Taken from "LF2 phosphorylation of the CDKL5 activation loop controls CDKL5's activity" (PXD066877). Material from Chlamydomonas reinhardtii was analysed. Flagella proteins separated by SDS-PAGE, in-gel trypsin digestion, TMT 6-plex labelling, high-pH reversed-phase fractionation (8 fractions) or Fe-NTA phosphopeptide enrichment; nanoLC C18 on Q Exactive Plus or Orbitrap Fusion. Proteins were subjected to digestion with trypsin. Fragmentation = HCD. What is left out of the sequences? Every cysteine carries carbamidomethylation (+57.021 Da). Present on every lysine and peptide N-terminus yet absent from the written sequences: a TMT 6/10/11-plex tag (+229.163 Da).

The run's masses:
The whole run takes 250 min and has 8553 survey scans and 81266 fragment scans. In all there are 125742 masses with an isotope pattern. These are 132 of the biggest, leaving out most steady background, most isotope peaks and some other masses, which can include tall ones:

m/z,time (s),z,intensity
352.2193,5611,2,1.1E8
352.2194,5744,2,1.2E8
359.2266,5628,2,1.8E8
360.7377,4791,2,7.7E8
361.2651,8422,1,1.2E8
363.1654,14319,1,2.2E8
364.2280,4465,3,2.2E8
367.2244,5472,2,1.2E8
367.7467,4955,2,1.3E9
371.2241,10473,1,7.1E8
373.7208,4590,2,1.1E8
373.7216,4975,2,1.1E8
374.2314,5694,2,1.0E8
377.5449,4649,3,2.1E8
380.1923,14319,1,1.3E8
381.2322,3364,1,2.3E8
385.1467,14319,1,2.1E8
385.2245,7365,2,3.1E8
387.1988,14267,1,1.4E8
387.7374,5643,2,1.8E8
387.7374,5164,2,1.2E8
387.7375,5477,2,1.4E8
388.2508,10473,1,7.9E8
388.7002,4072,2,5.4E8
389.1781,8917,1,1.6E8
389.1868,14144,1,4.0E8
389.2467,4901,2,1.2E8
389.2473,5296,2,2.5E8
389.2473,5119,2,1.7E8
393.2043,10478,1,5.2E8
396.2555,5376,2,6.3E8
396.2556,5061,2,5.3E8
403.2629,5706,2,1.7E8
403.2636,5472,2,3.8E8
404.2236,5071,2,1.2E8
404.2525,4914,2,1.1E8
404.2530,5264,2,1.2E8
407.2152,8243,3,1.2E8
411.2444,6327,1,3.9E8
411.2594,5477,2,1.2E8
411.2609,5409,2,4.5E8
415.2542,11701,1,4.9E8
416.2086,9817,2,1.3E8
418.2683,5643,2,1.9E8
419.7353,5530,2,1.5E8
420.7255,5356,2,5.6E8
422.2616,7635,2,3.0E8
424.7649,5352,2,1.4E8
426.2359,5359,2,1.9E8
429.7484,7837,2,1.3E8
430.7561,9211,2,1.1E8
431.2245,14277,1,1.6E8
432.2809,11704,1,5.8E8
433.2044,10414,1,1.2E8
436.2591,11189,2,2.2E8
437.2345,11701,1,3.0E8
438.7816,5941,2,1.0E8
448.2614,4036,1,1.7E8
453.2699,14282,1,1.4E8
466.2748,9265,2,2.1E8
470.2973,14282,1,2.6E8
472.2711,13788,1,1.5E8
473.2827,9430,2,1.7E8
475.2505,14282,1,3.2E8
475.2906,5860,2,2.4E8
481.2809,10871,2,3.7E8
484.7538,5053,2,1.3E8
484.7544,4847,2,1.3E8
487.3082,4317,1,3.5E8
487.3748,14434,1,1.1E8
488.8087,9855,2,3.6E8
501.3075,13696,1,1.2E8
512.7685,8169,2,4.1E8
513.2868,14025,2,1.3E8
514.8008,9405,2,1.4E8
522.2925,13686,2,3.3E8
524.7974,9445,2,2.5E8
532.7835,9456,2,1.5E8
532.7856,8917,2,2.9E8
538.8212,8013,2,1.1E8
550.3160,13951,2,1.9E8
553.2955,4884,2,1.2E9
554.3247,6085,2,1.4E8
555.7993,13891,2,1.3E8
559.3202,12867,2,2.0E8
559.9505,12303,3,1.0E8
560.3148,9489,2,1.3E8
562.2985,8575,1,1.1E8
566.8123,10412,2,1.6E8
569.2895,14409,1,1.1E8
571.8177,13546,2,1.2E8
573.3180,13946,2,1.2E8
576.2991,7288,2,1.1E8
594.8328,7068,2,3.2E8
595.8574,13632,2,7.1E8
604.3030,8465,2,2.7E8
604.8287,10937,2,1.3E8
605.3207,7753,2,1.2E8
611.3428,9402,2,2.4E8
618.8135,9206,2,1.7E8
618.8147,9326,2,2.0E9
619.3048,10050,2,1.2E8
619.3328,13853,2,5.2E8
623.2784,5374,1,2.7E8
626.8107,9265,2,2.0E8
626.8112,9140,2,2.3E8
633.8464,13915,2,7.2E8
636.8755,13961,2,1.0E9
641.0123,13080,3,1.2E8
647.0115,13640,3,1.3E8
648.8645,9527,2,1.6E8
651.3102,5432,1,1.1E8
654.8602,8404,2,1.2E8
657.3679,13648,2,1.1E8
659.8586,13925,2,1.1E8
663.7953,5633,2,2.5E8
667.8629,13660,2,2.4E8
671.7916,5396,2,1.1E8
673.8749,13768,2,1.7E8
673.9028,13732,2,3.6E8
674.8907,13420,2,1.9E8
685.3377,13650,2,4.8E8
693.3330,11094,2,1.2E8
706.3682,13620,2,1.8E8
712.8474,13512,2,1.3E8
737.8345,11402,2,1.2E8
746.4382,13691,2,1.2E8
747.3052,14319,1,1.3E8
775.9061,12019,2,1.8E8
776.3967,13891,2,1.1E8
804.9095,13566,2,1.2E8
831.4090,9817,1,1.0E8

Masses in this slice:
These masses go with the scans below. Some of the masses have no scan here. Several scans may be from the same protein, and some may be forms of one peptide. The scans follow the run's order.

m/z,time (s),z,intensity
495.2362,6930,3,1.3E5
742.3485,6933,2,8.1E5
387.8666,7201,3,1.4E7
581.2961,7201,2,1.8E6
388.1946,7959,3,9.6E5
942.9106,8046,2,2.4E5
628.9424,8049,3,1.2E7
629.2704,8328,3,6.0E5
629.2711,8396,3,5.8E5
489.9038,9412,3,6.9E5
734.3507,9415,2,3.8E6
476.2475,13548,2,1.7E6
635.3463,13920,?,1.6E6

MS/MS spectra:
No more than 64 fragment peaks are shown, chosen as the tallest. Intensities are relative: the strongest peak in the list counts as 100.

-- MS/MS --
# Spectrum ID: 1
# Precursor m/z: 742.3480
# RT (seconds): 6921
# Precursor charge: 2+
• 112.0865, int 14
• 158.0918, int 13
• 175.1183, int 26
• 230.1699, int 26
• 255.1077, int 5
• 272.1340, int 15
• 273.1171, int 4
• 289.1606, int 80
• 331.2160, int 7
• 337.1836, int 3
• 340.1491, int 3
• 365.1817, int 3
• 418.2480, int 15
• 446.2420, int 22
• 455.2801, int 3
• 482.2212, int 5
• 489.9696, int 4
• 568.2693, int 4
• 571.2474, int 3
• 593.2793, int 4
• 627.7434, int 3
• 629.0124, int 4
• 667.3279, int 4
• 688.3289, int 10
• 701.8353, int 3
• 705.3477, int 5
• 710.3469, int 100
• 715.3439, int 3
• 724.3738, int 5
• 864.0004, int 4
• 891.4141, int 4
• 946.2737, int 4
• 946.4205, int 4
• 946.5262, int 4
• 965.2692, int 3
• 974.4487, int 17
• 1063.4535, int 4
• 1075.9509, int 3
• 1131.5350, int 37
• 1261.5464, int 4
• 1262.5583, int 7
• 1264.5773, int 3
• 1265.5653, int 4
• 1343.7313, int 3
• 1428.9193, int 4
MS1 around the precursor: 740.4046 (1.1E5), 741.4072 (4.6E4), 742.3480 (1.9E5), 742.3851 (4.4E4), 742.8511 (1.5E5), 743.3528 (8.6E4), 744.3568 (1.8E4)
Matched peaks:
mz,ion
710.3469,precursor-CH4SO^2
289.1606,y2
1131.5350,b9-CH4SO
230.1699,cleaved tag
175.1183,y1
446.2420,b2
974.4487,y9-CH4SO
418.2480,a2
272.1340,y2-NH3
112.0865,imm(R-NH3)
158.0918,y1-NH3
688.3289,y6-NH3
331.2160,b1
705.3477,y6
891.4141,y8
593.2793,b3
715.3439,b5-CH4SO
Top hit: TDM[Oxidation]GETTVDNR
Assignment confidence: firm
Other candidates: none found

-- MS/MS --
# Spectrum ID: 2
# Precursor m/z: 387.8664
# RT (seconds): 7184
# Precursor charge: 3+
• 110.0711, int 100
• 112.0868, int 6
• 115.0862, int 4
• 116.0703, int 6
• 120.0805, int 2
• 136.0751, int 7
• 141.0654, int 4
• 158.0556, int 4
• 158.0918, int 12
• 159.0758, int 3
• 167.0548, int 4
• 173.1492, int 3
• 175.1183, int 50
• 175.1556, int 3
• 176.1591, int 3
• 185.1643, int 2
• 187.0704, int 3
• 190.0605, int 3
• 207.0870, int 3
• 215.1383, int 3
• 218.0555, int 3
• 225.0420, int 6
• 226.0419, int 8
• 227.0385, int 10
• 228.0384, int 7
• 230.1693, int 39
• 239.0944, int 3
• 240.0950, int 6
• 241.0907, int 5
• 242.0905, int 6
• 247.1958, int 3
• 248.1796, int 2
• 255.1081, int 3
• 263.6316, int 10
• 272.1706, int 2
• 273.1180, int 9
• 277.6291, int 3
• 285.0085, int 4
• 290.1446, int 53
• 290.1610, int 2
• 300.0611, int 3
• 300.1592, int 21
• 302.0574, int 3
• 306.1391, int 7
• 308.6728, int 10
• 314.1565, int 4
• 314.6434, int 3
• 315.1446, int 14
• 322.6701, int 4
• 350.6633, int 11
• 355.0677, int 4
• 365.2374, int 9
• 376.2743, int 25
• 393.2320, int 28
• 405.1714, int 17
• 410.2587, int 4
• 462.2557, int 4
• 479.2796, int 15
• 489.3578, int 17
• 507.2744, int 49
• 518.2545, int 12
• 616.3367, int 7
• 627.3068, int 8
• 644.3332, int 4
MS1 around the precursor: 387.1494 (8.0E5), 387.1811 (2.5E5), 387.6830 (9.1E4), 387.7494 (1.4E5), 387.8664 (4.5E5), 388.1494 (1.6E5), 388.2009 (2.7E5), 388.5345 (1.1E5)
Matched peaks:
mz,ion
110.0711,imm(H)
290.1446,y2
175.1183,y1
507.2744,b2
230.1693,cleaved tag
393.2320,b1
405.1714,y3
479.2796,a2
518.2545,y4
158.0918,y1-NH3
365.2374,a1
273.1180,y2-NH3
627.3068,b3-NH3
616.3367,a3
136.0751,imm(Y)
112.0868,imm(R-NH3)
314.1565,b3-NH3^2
644.3332,b3
322.6701,b3^2
Top hit: YNHLDDR
Assignment confidence: firm
Other candidates: none found

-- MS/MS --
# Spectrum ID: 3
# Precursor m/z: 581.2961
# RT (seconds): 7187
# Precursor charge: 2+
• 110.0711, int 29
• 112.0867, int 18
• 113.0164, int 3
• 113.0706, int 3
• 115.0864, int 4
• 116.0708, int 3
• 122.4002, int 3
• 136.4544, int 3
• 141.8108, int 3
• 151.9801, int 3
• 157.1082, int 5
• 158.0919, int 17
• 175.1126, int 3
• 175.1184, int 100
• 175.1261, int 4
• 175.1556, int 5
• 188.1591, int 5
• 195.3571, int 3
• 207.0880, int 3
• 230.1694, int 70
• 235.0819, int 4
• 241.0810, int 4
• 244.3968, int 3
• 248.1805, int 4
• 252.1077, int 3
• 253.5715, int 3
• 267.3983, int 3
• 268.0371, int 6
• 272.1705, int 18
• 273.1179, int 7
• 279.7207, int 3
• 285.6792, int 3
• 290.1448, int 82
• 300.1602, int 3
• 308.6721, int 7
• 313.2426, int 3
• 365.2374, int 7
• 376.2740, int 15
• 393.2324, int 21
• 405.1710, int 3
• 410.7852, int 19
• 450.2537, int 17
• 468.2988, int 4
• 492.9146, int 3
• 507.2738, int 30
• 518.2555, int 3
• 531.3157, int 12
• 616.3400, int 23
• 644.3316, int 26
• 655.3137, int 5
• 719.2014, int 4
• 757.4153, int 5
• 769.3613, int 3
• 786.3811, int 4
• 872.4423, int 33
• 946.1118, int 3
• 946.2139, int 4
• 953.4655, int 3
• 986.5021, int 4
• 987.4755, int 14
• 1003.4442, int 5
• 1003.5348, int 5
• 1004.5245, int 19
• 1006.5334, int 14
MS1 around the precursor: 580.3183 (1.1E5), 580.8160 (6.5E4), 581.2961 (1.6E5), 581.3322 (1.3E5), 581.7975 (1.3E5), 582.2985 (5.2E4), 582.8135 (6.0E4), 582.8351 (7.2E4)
Same neutral mass as scan 2, in a different charge state and at about the same time. The peaks in common include that scan's b1, b2, b3, y1, y2, y3 and y4.
Matched peaks:
mz,ion
175.1184,y1
290.1448,y2
230.1694,cleaved tag
872.4423,b5
507.2738,b2
110.0711,imm(H)
644.3316,b3
616.3400,a3
393.2324,b1
112.0867,imm(R-NH3)
158.0919,y1-NH3
987.4755,b6
273.1179,y2-NH3
365.2374,a1
157.1082,y1-H2O
655.3137,y5
757.4153,b4
769.3613,y6
252.1077,internal NH
405.1710,y3
518.2555,y4
Top hit: YNHLDDR
Assignment confidence: firm
Other candidates: none found

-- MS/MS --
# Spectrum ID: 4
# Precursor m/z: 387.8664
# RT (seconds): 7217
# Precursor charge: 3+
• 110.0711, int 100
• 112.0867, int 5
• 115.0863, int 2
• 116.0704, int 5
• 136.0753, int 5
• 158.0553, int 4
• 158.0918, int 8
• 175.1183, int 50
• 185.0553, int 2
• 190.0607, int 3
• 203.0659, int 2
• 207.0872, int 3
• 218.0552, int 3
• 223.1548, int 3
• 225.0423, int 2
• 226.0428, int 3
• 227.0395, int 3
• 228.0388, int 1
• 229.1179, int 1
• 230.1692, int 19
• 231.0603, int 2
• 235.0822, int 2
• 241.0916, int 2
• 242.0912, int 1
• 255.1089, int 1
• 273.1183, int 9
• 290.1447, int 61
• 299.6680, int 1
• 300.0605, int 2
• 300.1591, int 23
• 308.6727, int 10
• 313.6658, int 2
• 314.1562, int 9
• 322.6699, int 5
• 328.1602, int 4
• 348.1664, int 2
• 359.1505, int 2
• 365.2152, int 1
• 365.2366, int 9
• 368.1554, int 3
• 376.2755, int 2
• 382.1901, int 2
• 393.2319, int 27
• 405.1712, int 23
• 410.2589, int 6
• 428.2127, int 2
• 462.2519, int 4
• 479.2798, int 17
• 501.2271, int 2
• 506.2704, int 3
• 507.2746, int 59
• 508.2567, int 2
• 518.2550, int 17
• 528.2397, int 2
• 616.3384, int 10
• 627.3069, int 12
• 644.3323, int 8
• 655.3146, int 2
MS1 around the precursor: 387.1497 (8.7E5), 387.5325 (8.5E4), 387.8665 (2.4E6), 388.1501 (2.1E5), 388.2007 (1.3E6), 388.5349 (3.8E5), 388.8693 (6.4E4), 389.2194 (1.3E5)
The same precursor as scan 2. Recurring here: that scan's b1, b2, b3, b3^2, y1, y2, y3 and y4.
Matched peaks:
mz,ion
110.0711,imm(H)
290.1447,y2
507.2746,b2
175.1183,y1
393.2319,b1
405.1712,y3
230.1692,cleaved tag
518.2550,y4
479.2798,a2
627.3069,b3-NH3
616.3384,a3
365.2366,a1
273.1183,y2-NH3
314.1562,b3-NH3^2
158.0918,y1-NH3
644.3323,b3
112.0867,imm(R-NH3)
322.6699,b3^2
136.0753,imm(Y)
328.1602,y5^2
313.6658,b3-H2O^2
428.2127,b5-NH3^2
203.0659,internal DD-CO
382.1901,precursor-NH3^3
655.3146,y5
231.0603,internal DD
501.2271,y4-NH3
229.1179,internal LD
Top hit: YNHLDDR
Assignment confidence: firm
Other candidates: none found

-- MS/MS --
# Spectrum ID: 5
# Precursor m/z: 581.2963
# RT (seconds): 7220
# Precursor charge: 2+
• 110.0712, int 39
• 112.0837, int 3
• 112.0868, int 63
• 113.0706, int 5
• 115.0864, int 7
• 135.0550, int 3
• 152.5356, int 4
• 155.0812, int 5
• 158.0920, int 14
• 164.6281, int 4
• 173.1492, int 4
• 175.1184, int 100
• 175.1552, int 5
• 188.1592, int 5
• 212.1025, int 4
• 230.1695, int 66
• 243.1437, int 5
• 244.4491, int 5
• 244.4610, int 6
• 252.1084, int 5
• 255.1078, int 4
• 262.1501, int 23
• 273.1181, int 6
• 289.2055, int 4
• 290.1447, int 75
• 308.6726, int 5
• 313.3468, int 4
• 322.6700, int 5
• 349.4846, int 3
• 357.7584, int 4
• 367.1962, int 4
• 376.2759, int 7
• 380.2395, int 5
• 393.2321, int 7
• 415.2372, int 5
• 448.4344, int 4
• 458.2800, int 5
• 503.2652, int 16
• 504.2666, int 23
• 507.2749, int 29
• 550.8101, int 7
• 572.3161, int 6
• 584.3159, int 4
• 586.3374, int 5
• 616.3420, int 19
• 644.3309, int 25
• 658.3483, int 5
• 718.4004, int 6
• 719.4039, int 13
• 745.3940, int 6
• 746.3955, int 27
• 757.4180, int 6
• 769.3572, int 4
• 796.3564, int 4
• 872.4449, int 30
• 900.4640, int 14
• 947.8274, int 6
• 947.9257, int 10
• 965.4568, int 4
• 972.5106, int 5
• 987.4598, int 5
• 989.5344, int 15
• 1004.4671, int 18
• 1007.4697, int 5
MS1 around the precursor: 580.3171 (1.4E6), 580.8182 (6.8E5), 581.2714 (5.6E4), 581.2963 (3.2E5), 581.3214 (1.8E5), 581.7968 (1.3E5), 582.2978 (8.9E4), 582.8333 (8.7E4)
The same precursor as scan 3. The peaks in common include that scan's b1, b2, b3, b4, b5, y1, y2 and y6.
Matched peaks:
mz,ion
175.1184,y1
290.1447,y2
230.1695,cleaved tag
112.0868,imm(R-NH3)
110.0712,imm(H)
872.4449,b5
507.2749,b2
644.3309,b3
616.3420,a3
158.0920,y1-NH3
393.2321,b1
273.1181,y2-NH3
757.4180,b4
252.1084,internal NH
769.3572,y6
Top hit: YNHLDDR
Assignment confidence: firm
Other candidates: none found

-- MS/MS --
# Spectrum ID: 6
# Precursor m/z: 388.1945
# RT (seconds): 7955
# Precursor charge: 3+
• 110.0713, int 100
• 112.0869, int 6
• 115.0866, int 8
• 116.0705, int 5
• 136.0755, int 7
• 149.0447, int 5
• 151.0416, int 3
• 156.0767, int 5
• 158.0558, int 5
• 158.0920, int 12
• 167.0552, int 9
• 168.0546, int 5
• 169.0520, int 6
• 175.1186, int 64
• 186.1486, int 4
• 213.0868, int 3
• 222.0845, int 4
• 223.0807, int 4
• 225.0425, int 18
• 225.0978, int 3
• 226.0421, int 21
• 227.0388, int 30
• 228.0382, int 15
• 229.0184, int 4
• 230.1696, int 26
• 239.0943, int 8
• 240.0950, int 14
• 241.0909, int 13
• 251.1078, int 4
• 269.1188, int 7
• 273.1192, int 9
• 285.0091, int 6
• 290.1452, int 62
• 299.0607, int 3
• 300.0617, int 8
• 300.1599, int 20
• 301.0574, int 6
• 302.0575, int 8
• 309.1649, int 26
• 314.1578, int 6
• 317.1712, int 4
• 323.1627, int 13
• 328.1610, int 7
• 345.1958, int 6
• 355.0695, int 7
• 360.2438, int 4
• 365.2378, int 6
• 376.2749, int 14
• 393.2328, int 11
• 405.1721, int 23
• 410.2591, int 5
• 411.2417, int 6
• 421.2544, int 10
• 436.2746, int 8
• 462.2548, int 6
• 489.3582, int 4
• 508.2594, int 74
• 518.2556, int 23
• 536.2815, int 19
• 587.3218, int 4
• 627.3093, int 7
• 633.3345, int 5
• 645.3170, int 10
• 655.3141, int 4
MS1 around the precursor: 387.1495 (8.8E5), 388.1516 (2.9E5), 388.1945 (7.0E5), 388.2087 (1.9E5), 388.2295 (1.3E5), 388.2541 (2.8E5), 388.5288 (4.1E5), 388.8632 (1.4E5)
Against scan 5, this peptide measures about 0.98 Da heavier. Recurring here: scan 5's b1, y1 and y2. Shifted by that mass: scan 5's b2 to 508.2594, b3 to 645.3170.
Matched peaks:
mz,ion
110.0713,imm(H)
508.2594,b2
175.1186,y1
290.1452,y2
230.1696,cleaved tag
405.1721,y3
518.2556,y4
323.1627,b3^2
158.0920,y1-NH3
393.2328,b1
645.3170,b3
273.1192,y2-NH3
627.3093,b3-H2O
328.1610,y5^2
136.0755,imm(Y)
314.1578,b3-H2O^2
112.0869,imm(R-NH3)
365.2378,a1
655.3141,y5
Top hit: YN[Deamidated]HLDDR
Assignment confidence: firm
Other candidates: none found

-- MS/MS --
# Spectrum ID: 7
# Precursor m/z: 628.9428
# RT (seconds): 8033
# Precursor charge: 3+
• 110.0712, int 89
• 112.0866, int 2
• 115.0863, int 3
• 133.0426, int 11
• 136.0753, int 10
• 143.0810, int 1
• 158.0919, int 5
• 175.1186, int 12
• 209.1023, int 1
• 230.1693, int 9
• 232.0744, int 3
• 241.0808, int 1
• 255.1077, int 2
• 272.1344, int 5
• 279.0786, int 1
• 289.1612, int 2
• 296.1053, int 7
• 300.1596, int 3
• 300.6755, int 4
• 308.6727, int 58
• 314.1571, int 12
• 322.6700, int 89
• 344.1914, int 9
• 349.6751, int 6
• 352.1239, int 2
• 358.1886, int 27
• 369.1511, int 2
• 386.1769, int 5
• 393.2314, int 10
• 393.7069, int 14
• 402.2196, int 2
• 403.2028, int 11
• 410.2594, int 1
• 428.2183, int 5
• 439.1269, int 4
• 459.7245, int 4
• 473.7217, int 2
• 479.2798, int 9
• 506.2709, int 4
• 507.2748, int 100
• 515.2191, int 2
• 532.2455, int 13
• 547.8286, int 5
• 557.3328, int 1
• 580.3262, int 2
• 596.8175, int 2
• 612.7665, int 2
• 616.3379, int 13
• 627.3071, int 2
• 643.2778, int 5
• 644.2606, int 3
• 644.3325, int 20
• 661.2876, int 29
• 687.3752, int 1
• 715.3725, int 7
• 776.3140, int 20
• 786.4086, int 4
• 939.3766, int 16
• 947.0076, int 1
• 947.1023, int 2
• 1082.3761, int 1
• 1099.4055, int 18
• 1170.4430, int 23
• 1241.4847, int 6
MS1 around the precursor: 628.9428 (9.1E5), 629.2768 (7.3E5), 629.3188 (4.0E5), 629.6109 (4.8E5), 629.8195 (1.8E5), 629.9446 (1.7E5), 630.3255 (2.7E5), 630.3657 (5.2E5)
Matched peaks:
mz,ion
507.2748,b2
322.6700,b3^2
110.0712,imm(H)
661.2876,y5
358.1886,b4^2
1170.4430,y9
776.3140,y6
644.3325,b3
1099.4055,y8
939.3766,y7
393.7069,b5^2
532.2455,y4
616.3379,a3
175.1186,y1
314.1571,b3-NH3^2
403.2028,y3
133.0426,imm(C(cam))
393.2314,b1
136.0753,imm(Y)
230.1693,cleaved tag
479.2798,a2
715.3725,b4
1241.4847,y10
349.6751,b4-NH3^2
158.0919,y1-NH3
272.1344,y2-NH3
643.2778,y5-H2O
386.1769,y3-NH3
786.4086,b5
439.1269,internal CYD
232.0744,internal AC
115.0863,internal AA-CO
644.2606,y5-NH3
627.3071,b3-NH3
289.1612,y2
612.7665,b8^2
473.7217,b6^2
112.0866,imm(R-NH3)
515.2191,y4-NH3
687.3752,a4
1082.3761,y8-NH3
143.0810,internal AA
209.1023,internal HA
Top hit: YNHAACYDEENNR
Assignment confidence: firm
Other candidates: none found

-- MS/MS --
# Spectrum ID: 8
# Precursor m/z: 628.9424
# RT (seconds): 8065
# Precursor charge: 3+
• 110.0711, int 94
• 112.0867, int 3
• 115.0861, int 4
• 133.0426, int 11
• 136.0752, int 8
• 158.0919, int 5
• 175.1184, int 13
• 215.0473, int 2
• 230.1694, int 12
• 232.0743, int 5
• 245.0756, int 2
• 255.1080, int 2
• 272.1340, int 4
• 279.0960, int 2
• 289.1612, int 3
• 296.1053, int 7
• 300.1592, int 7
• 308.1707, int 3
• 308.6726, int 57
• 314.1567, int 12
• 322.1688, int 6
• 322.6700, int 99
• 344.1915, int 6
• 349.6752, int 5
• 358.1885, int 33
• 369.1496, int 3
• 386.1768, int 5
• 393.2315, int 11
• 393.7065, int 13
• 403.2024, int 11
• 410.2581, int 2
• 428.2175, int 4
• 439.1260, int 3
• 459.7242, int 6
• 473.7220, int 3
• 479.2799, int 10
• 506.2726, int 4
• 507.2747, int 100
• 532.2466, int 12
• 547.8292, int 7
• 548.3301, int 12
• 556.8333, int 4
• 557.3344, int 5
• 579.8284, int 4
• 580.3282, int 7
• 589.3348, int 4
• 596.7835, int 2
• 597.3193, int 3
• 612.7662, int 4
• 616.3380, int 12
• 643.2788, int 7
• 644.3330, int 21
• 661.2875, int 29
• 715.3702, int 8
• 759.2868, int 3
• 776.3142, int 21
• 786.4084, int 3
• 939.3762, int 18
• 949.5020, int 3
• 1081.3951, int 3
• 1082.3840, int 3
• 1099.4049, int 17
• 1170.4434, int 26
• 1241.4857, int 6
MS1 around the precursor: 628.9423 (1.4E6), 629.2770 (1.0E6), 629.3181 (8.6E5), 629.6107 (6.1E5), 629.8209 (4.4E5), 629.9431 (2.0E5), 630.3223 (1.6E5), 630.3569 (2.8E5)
The same precursor as scan 7. The peaks in common include scan 7's y3, y4, y5, y6, y7, y8, y9 and y10.
Matched peaks:
mz,ion
507.2747,b2
322.6700,b3^2
110.0711,imm(H)
358.1885,b4^2
661.2875,y5
1170.4434,y9
644.3330,b3
776.3142,y6
939.3762,y7
1099.4049,y8
393.7065,b5^2
175.1184,y1
314.1567,b3-NH3^2
616.3380,a3
230.1694,cleaved tag
532.2466,y4
403.2024,y3
133.0426,imm(C(cam))
393.2315,b1
479.2799,a2
136.0752,imm(Y)
715.3702,b4
643.2788,y5-H2O
1241.4857,y10
158.0919,y1-NH3
386.1768,y3-NH3
232.0743,internal AC
349.6752,b4-NH3^2
612.7662,b8^2
272.1340,y2-NH3
786.4084,b5
473.7220,b6^2
1082.3840,y8-NH3
112.0867,imm(R-NH3)
289.1612,y2
439.1260,internal CYD
759.2868,y6-NH3
1081.3951,y8-H2O
279.0960,internal YD
245.0756,internal DE
Top hit: YNHAACYDEENNR
Assignment confidence: firm
Other candidates: none found

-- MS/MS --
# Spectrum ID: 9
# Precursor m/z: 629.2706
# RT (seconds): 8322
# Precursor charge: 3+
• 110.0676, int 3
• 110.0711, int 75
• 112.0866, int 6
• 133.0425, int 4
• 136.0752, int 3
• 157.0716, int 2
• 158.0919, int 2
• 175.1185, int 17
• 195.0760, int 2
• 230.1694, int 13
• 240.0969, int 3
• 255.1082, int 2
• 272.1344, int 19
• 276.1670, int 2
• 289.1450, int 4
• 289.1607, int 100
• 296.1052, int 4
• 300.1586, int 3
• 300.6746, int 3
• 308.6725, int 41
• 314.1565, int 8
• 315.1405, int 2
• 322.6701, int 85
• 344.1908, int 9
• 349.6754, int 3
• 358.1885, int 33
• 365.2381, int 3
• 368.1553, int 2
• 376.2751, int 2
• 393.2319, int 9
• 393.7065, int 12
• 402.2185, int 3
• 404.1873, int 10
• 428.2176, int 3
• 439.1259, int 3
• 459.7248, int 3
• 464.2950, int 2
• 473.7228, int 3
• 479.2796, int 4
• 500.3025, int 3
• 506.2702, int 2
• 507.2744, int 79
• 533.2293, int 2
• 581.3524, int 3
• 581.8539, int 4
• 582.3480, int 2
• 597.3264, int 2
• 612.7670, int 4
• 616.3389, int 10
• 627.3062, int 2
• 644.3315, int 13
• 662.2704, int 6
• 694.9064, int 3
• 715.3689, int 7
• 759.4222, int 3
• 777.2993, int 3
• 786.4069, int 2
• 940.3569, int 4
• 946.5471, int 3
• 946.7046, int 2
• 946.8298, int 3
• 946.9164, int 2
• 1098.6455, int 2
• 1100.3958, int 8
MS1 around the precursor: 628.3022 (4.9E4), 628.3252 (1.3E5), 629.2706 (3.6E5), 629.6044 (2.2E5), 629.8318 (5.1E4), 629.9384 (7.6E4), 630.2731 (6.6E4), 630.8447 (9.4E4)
Against scan 7, this peptide measures about 0.98 Da heavier. Shared peaks include that scan's b4, b4^2, b5, b5^2, b6^2, b8^2, y1 and y2. Shifted by that mass: that scan's y3 to 404.1873, y4 to 533.2293, y5 to 662.2704, y6 to 777.2993, y7 to 940.3569.
Matched peaks:
mz,ion
289.1607,y2
322.6701,b3^2
507.2744,b2
110.0711,imm(H)
358.1885,b4^2
272.1344,y2-NH3
175.1185,y1
644.3315,b3
230.1694,cleaved tag
393.7065,b5^2
404.1873,y3
616.3389,a3
393.2319,b1
314.1565,b3-NH3^2
1100.3958,y8
715.3689,b4
112.0866,imm(R-NH3)
662.2704,y5
133.0425,imm(C(cam))
612.7670,b8^2
940.3569,y7
479.2796,a2
473.7228,b6^2
439.1259,internal CYD
777.2993,y6
136.0752,imm(Y)
349.6754,b4-NH3^2
365.2381,a1
786.4069,b5
533.2293,y4
158.0919,y1-NH3
627.3062,b3-NH3
Top hit: YNHAACYDEEN[Deamidated]NR
Assignment confidence: firm
Other candidates: none found

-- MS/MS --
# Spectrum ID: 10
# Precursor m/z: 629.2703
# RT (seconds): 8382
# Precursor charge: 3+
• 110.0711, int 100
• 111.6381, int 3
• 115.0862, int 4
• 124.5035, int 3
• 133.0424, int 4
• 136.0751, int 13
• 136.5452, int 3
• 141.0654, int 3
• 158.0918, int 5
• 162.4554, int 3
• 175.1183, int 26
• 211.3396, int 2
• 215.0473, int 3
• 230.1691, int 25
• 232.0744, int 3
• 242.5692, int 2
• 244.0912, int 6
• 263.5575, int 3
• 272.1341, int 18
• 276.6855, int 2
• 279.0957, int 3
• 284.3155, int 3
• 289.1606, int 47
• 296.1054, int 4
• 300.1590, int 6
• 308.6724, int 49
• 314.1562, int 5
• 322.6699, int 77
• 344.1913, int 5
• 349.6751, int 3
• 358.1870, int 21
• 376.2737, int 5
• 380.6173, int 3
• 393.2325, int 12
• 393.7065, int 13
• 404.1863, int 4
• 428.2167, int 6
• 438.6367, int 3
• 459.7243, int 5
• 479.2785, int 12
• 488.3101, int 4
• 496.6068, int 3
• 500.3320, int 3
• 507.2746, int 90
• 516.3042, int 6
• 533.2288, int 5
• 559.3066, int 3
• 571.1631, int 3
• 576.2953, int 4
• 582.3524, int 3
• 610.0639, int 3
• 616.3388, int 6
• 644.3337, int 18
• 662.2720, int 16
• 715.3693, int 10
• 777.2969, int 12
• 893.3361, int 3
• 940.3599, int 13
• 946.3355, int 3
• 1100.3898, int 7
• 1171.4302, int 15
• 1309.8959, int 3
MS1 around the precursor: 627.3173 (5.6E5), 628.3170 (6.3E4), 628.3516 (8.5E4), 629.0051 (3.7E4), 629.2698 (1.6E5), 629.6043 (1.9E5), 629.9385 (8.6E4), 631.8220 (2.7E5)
The same precursor as scan 9. Recurring here: scan 9's y1, y2, y3, y4, y5, y6, y7 and y8.
Matched peaks:
mz,ion
110.0711,imm(H)
507.2746,b2
322.6699,b3^2
289.1606,y2
175.1183,y1
230.1691,cleaved tag
358.1870,b4^2
272.1341,y2-NH3
644.3337,b3
662.2720,y5
1171.4302,y9
393.7065,b5^2
940.3599,y7
136.0751,imm(Y)
777.2969,y6
393.2325,b1
479.2785,a2
715.3693,b4
1100.3898,y8
616.3388,a3
533.2288,y4
314.1562,b3-NH3^2
158.0918,y1-NH3
404.1863,y3
133.0424,imm(C(cam))
349.6751,b4-NH3^2
232.0744,internal AC
279.0957,internal YD
Top hit: YNHAACYDEEN[Deamidated]NR
Assignment confidence: firm
Other candidates: none found

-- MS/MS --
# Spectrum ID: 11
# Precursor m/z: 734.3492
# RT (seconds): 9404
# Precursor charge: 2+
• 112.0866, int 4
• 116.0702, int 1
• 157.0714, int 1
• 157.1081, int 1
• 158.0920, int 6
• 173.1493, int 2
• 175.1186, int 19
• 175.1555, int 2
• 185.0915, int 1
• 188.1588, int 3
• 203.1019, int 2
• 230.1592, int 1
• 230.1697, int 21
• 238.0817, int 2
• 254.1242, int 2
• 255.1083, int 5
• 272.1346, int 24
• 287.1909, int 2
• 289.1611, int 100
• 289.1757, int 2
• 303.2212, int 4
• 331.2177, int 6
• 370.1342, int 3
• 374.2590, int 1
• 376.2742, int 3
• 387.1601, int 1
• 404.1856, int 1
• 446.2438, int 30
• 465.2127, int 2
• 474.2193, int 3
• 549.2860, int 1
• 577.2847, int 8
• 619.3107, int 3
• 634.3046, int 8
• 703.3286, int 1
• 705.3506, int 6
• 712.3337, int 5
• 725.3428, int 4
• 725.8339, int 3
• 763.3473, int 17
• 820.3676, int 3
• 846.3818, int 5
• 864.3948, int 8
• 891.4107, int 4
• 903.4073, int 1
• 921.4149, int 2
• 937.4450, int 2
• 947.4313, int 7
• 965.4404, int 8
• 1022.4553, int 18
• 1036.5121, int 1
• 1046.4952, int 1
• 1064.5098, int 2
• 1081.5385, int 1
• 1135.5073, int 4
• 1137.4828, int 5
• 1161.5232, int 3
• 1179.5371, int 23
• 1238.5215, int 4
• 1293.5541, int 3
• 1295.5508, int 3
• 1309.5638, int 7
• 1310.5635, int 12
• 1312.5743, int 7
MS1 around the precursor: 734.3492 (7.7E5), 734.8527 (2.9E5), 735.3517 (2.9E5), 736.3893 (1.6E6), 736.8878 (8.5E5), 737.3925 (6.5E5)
Against scan 1, this peptide measures about 16.00 Da lighter. The peaks in common include that scan's b1, b2, y1, y2, y6 and y8. Moved by the same mass: scan 1's b3 to 577.2847.
Matched peaks:
mz,ion
289.1611,y2
446.2438,b2
272.1346,y2-NH3
1179.5371,b9
230.1697,cleaved tag
175.1186,y1
1022.4553,y9
763.3473,b5
965.4404,b7
864.3948,b6
577.2847,b3
634.3046,b4
947.4313,b7-H2O
331.2177,b1
158.0920,y1-NH3
705.3506,y6
846.3818,b6-H2O
1137.4828,y10
891.4107,y8
112.0866,imm(R-NH3)
725.3428,precursor-H2O^2
303.2212,a1
725.8339,precursor-NH3^2
1161.5232,b9-H2O
203.1019,internal TT
937.4450,a7
1064.5098,b8
549.2860,a3
157.1081,y1-H2O
1046.4952,b8-H2O
185.0915,internal TT-H2O
404.1856,y3
387.1601,y3-NH3
1036.5121,a8
Top hit: TDMGETTVDNR
Assignment confidence: firm
Other candidates: none found

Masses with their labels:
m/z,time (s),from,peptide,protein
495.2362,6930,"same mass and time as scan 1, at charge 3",TDM[Oxidation]GETTVDNR,Dynein regulatory complex subunit 7 (A0A2K3CXC4)
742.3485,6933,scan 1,TDM[Oxidation]GETTVDNR,Dynein regulatory complex subunit 7 (A0A2K3CXC4)
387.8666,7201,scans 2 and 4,YNHLDDR,Dynein regulatory complex subunit 7 (A0A2K3CXC4)
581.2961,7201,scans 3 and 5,YNHLDDR,Dynein regulatory complex subunit 7 (A0A2K3CXC4)
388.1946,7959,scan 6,YN[Deamidated]HLDDR,Dynein regulatory complex subunit 7 (A0A2K3CXC4)
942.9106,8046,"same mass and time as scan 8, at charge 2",YNHAACYDEENNR,Dynein regulatory complex subunit 7 (A0A2K3CXC4)
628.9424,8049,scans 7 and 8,YNHAACYDEENNR,Dynein regulatory complex subunit 7 (A0A2K3CXC4)
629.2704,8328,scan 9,YNHAACYDEEN[Deamidated]NR,Dynein regulatory complex subunit 7 (A0A2K3CXC4)
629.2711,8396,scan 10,YNHAACYDEEN[Deamidated]NR,Dynein regulatory complex subunit 7 (A0A2K3CXC4)
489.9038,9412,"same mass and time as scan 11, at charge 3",TDMGETTVDNR,Dynein regulatory complex subunit 7 (A0A2K3CXC4)
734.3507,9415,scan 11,TDMGETTVDNR,Dynein regulatory complex subunit 7 (A0A2K3CXC4)
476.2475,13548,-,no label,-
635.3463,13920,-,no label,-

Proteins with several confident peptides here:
- Scans 1, 2, 3, 4, 5, 6, 7, 8, 9, 10 and 11: 3 peptides of Dynein regulatory complex subunit 7 (CHLRE_14g612700v5, A0A2K3CXC4). These scans cover residues 222-228, 284-294 and 351-363 of its 1598 residues.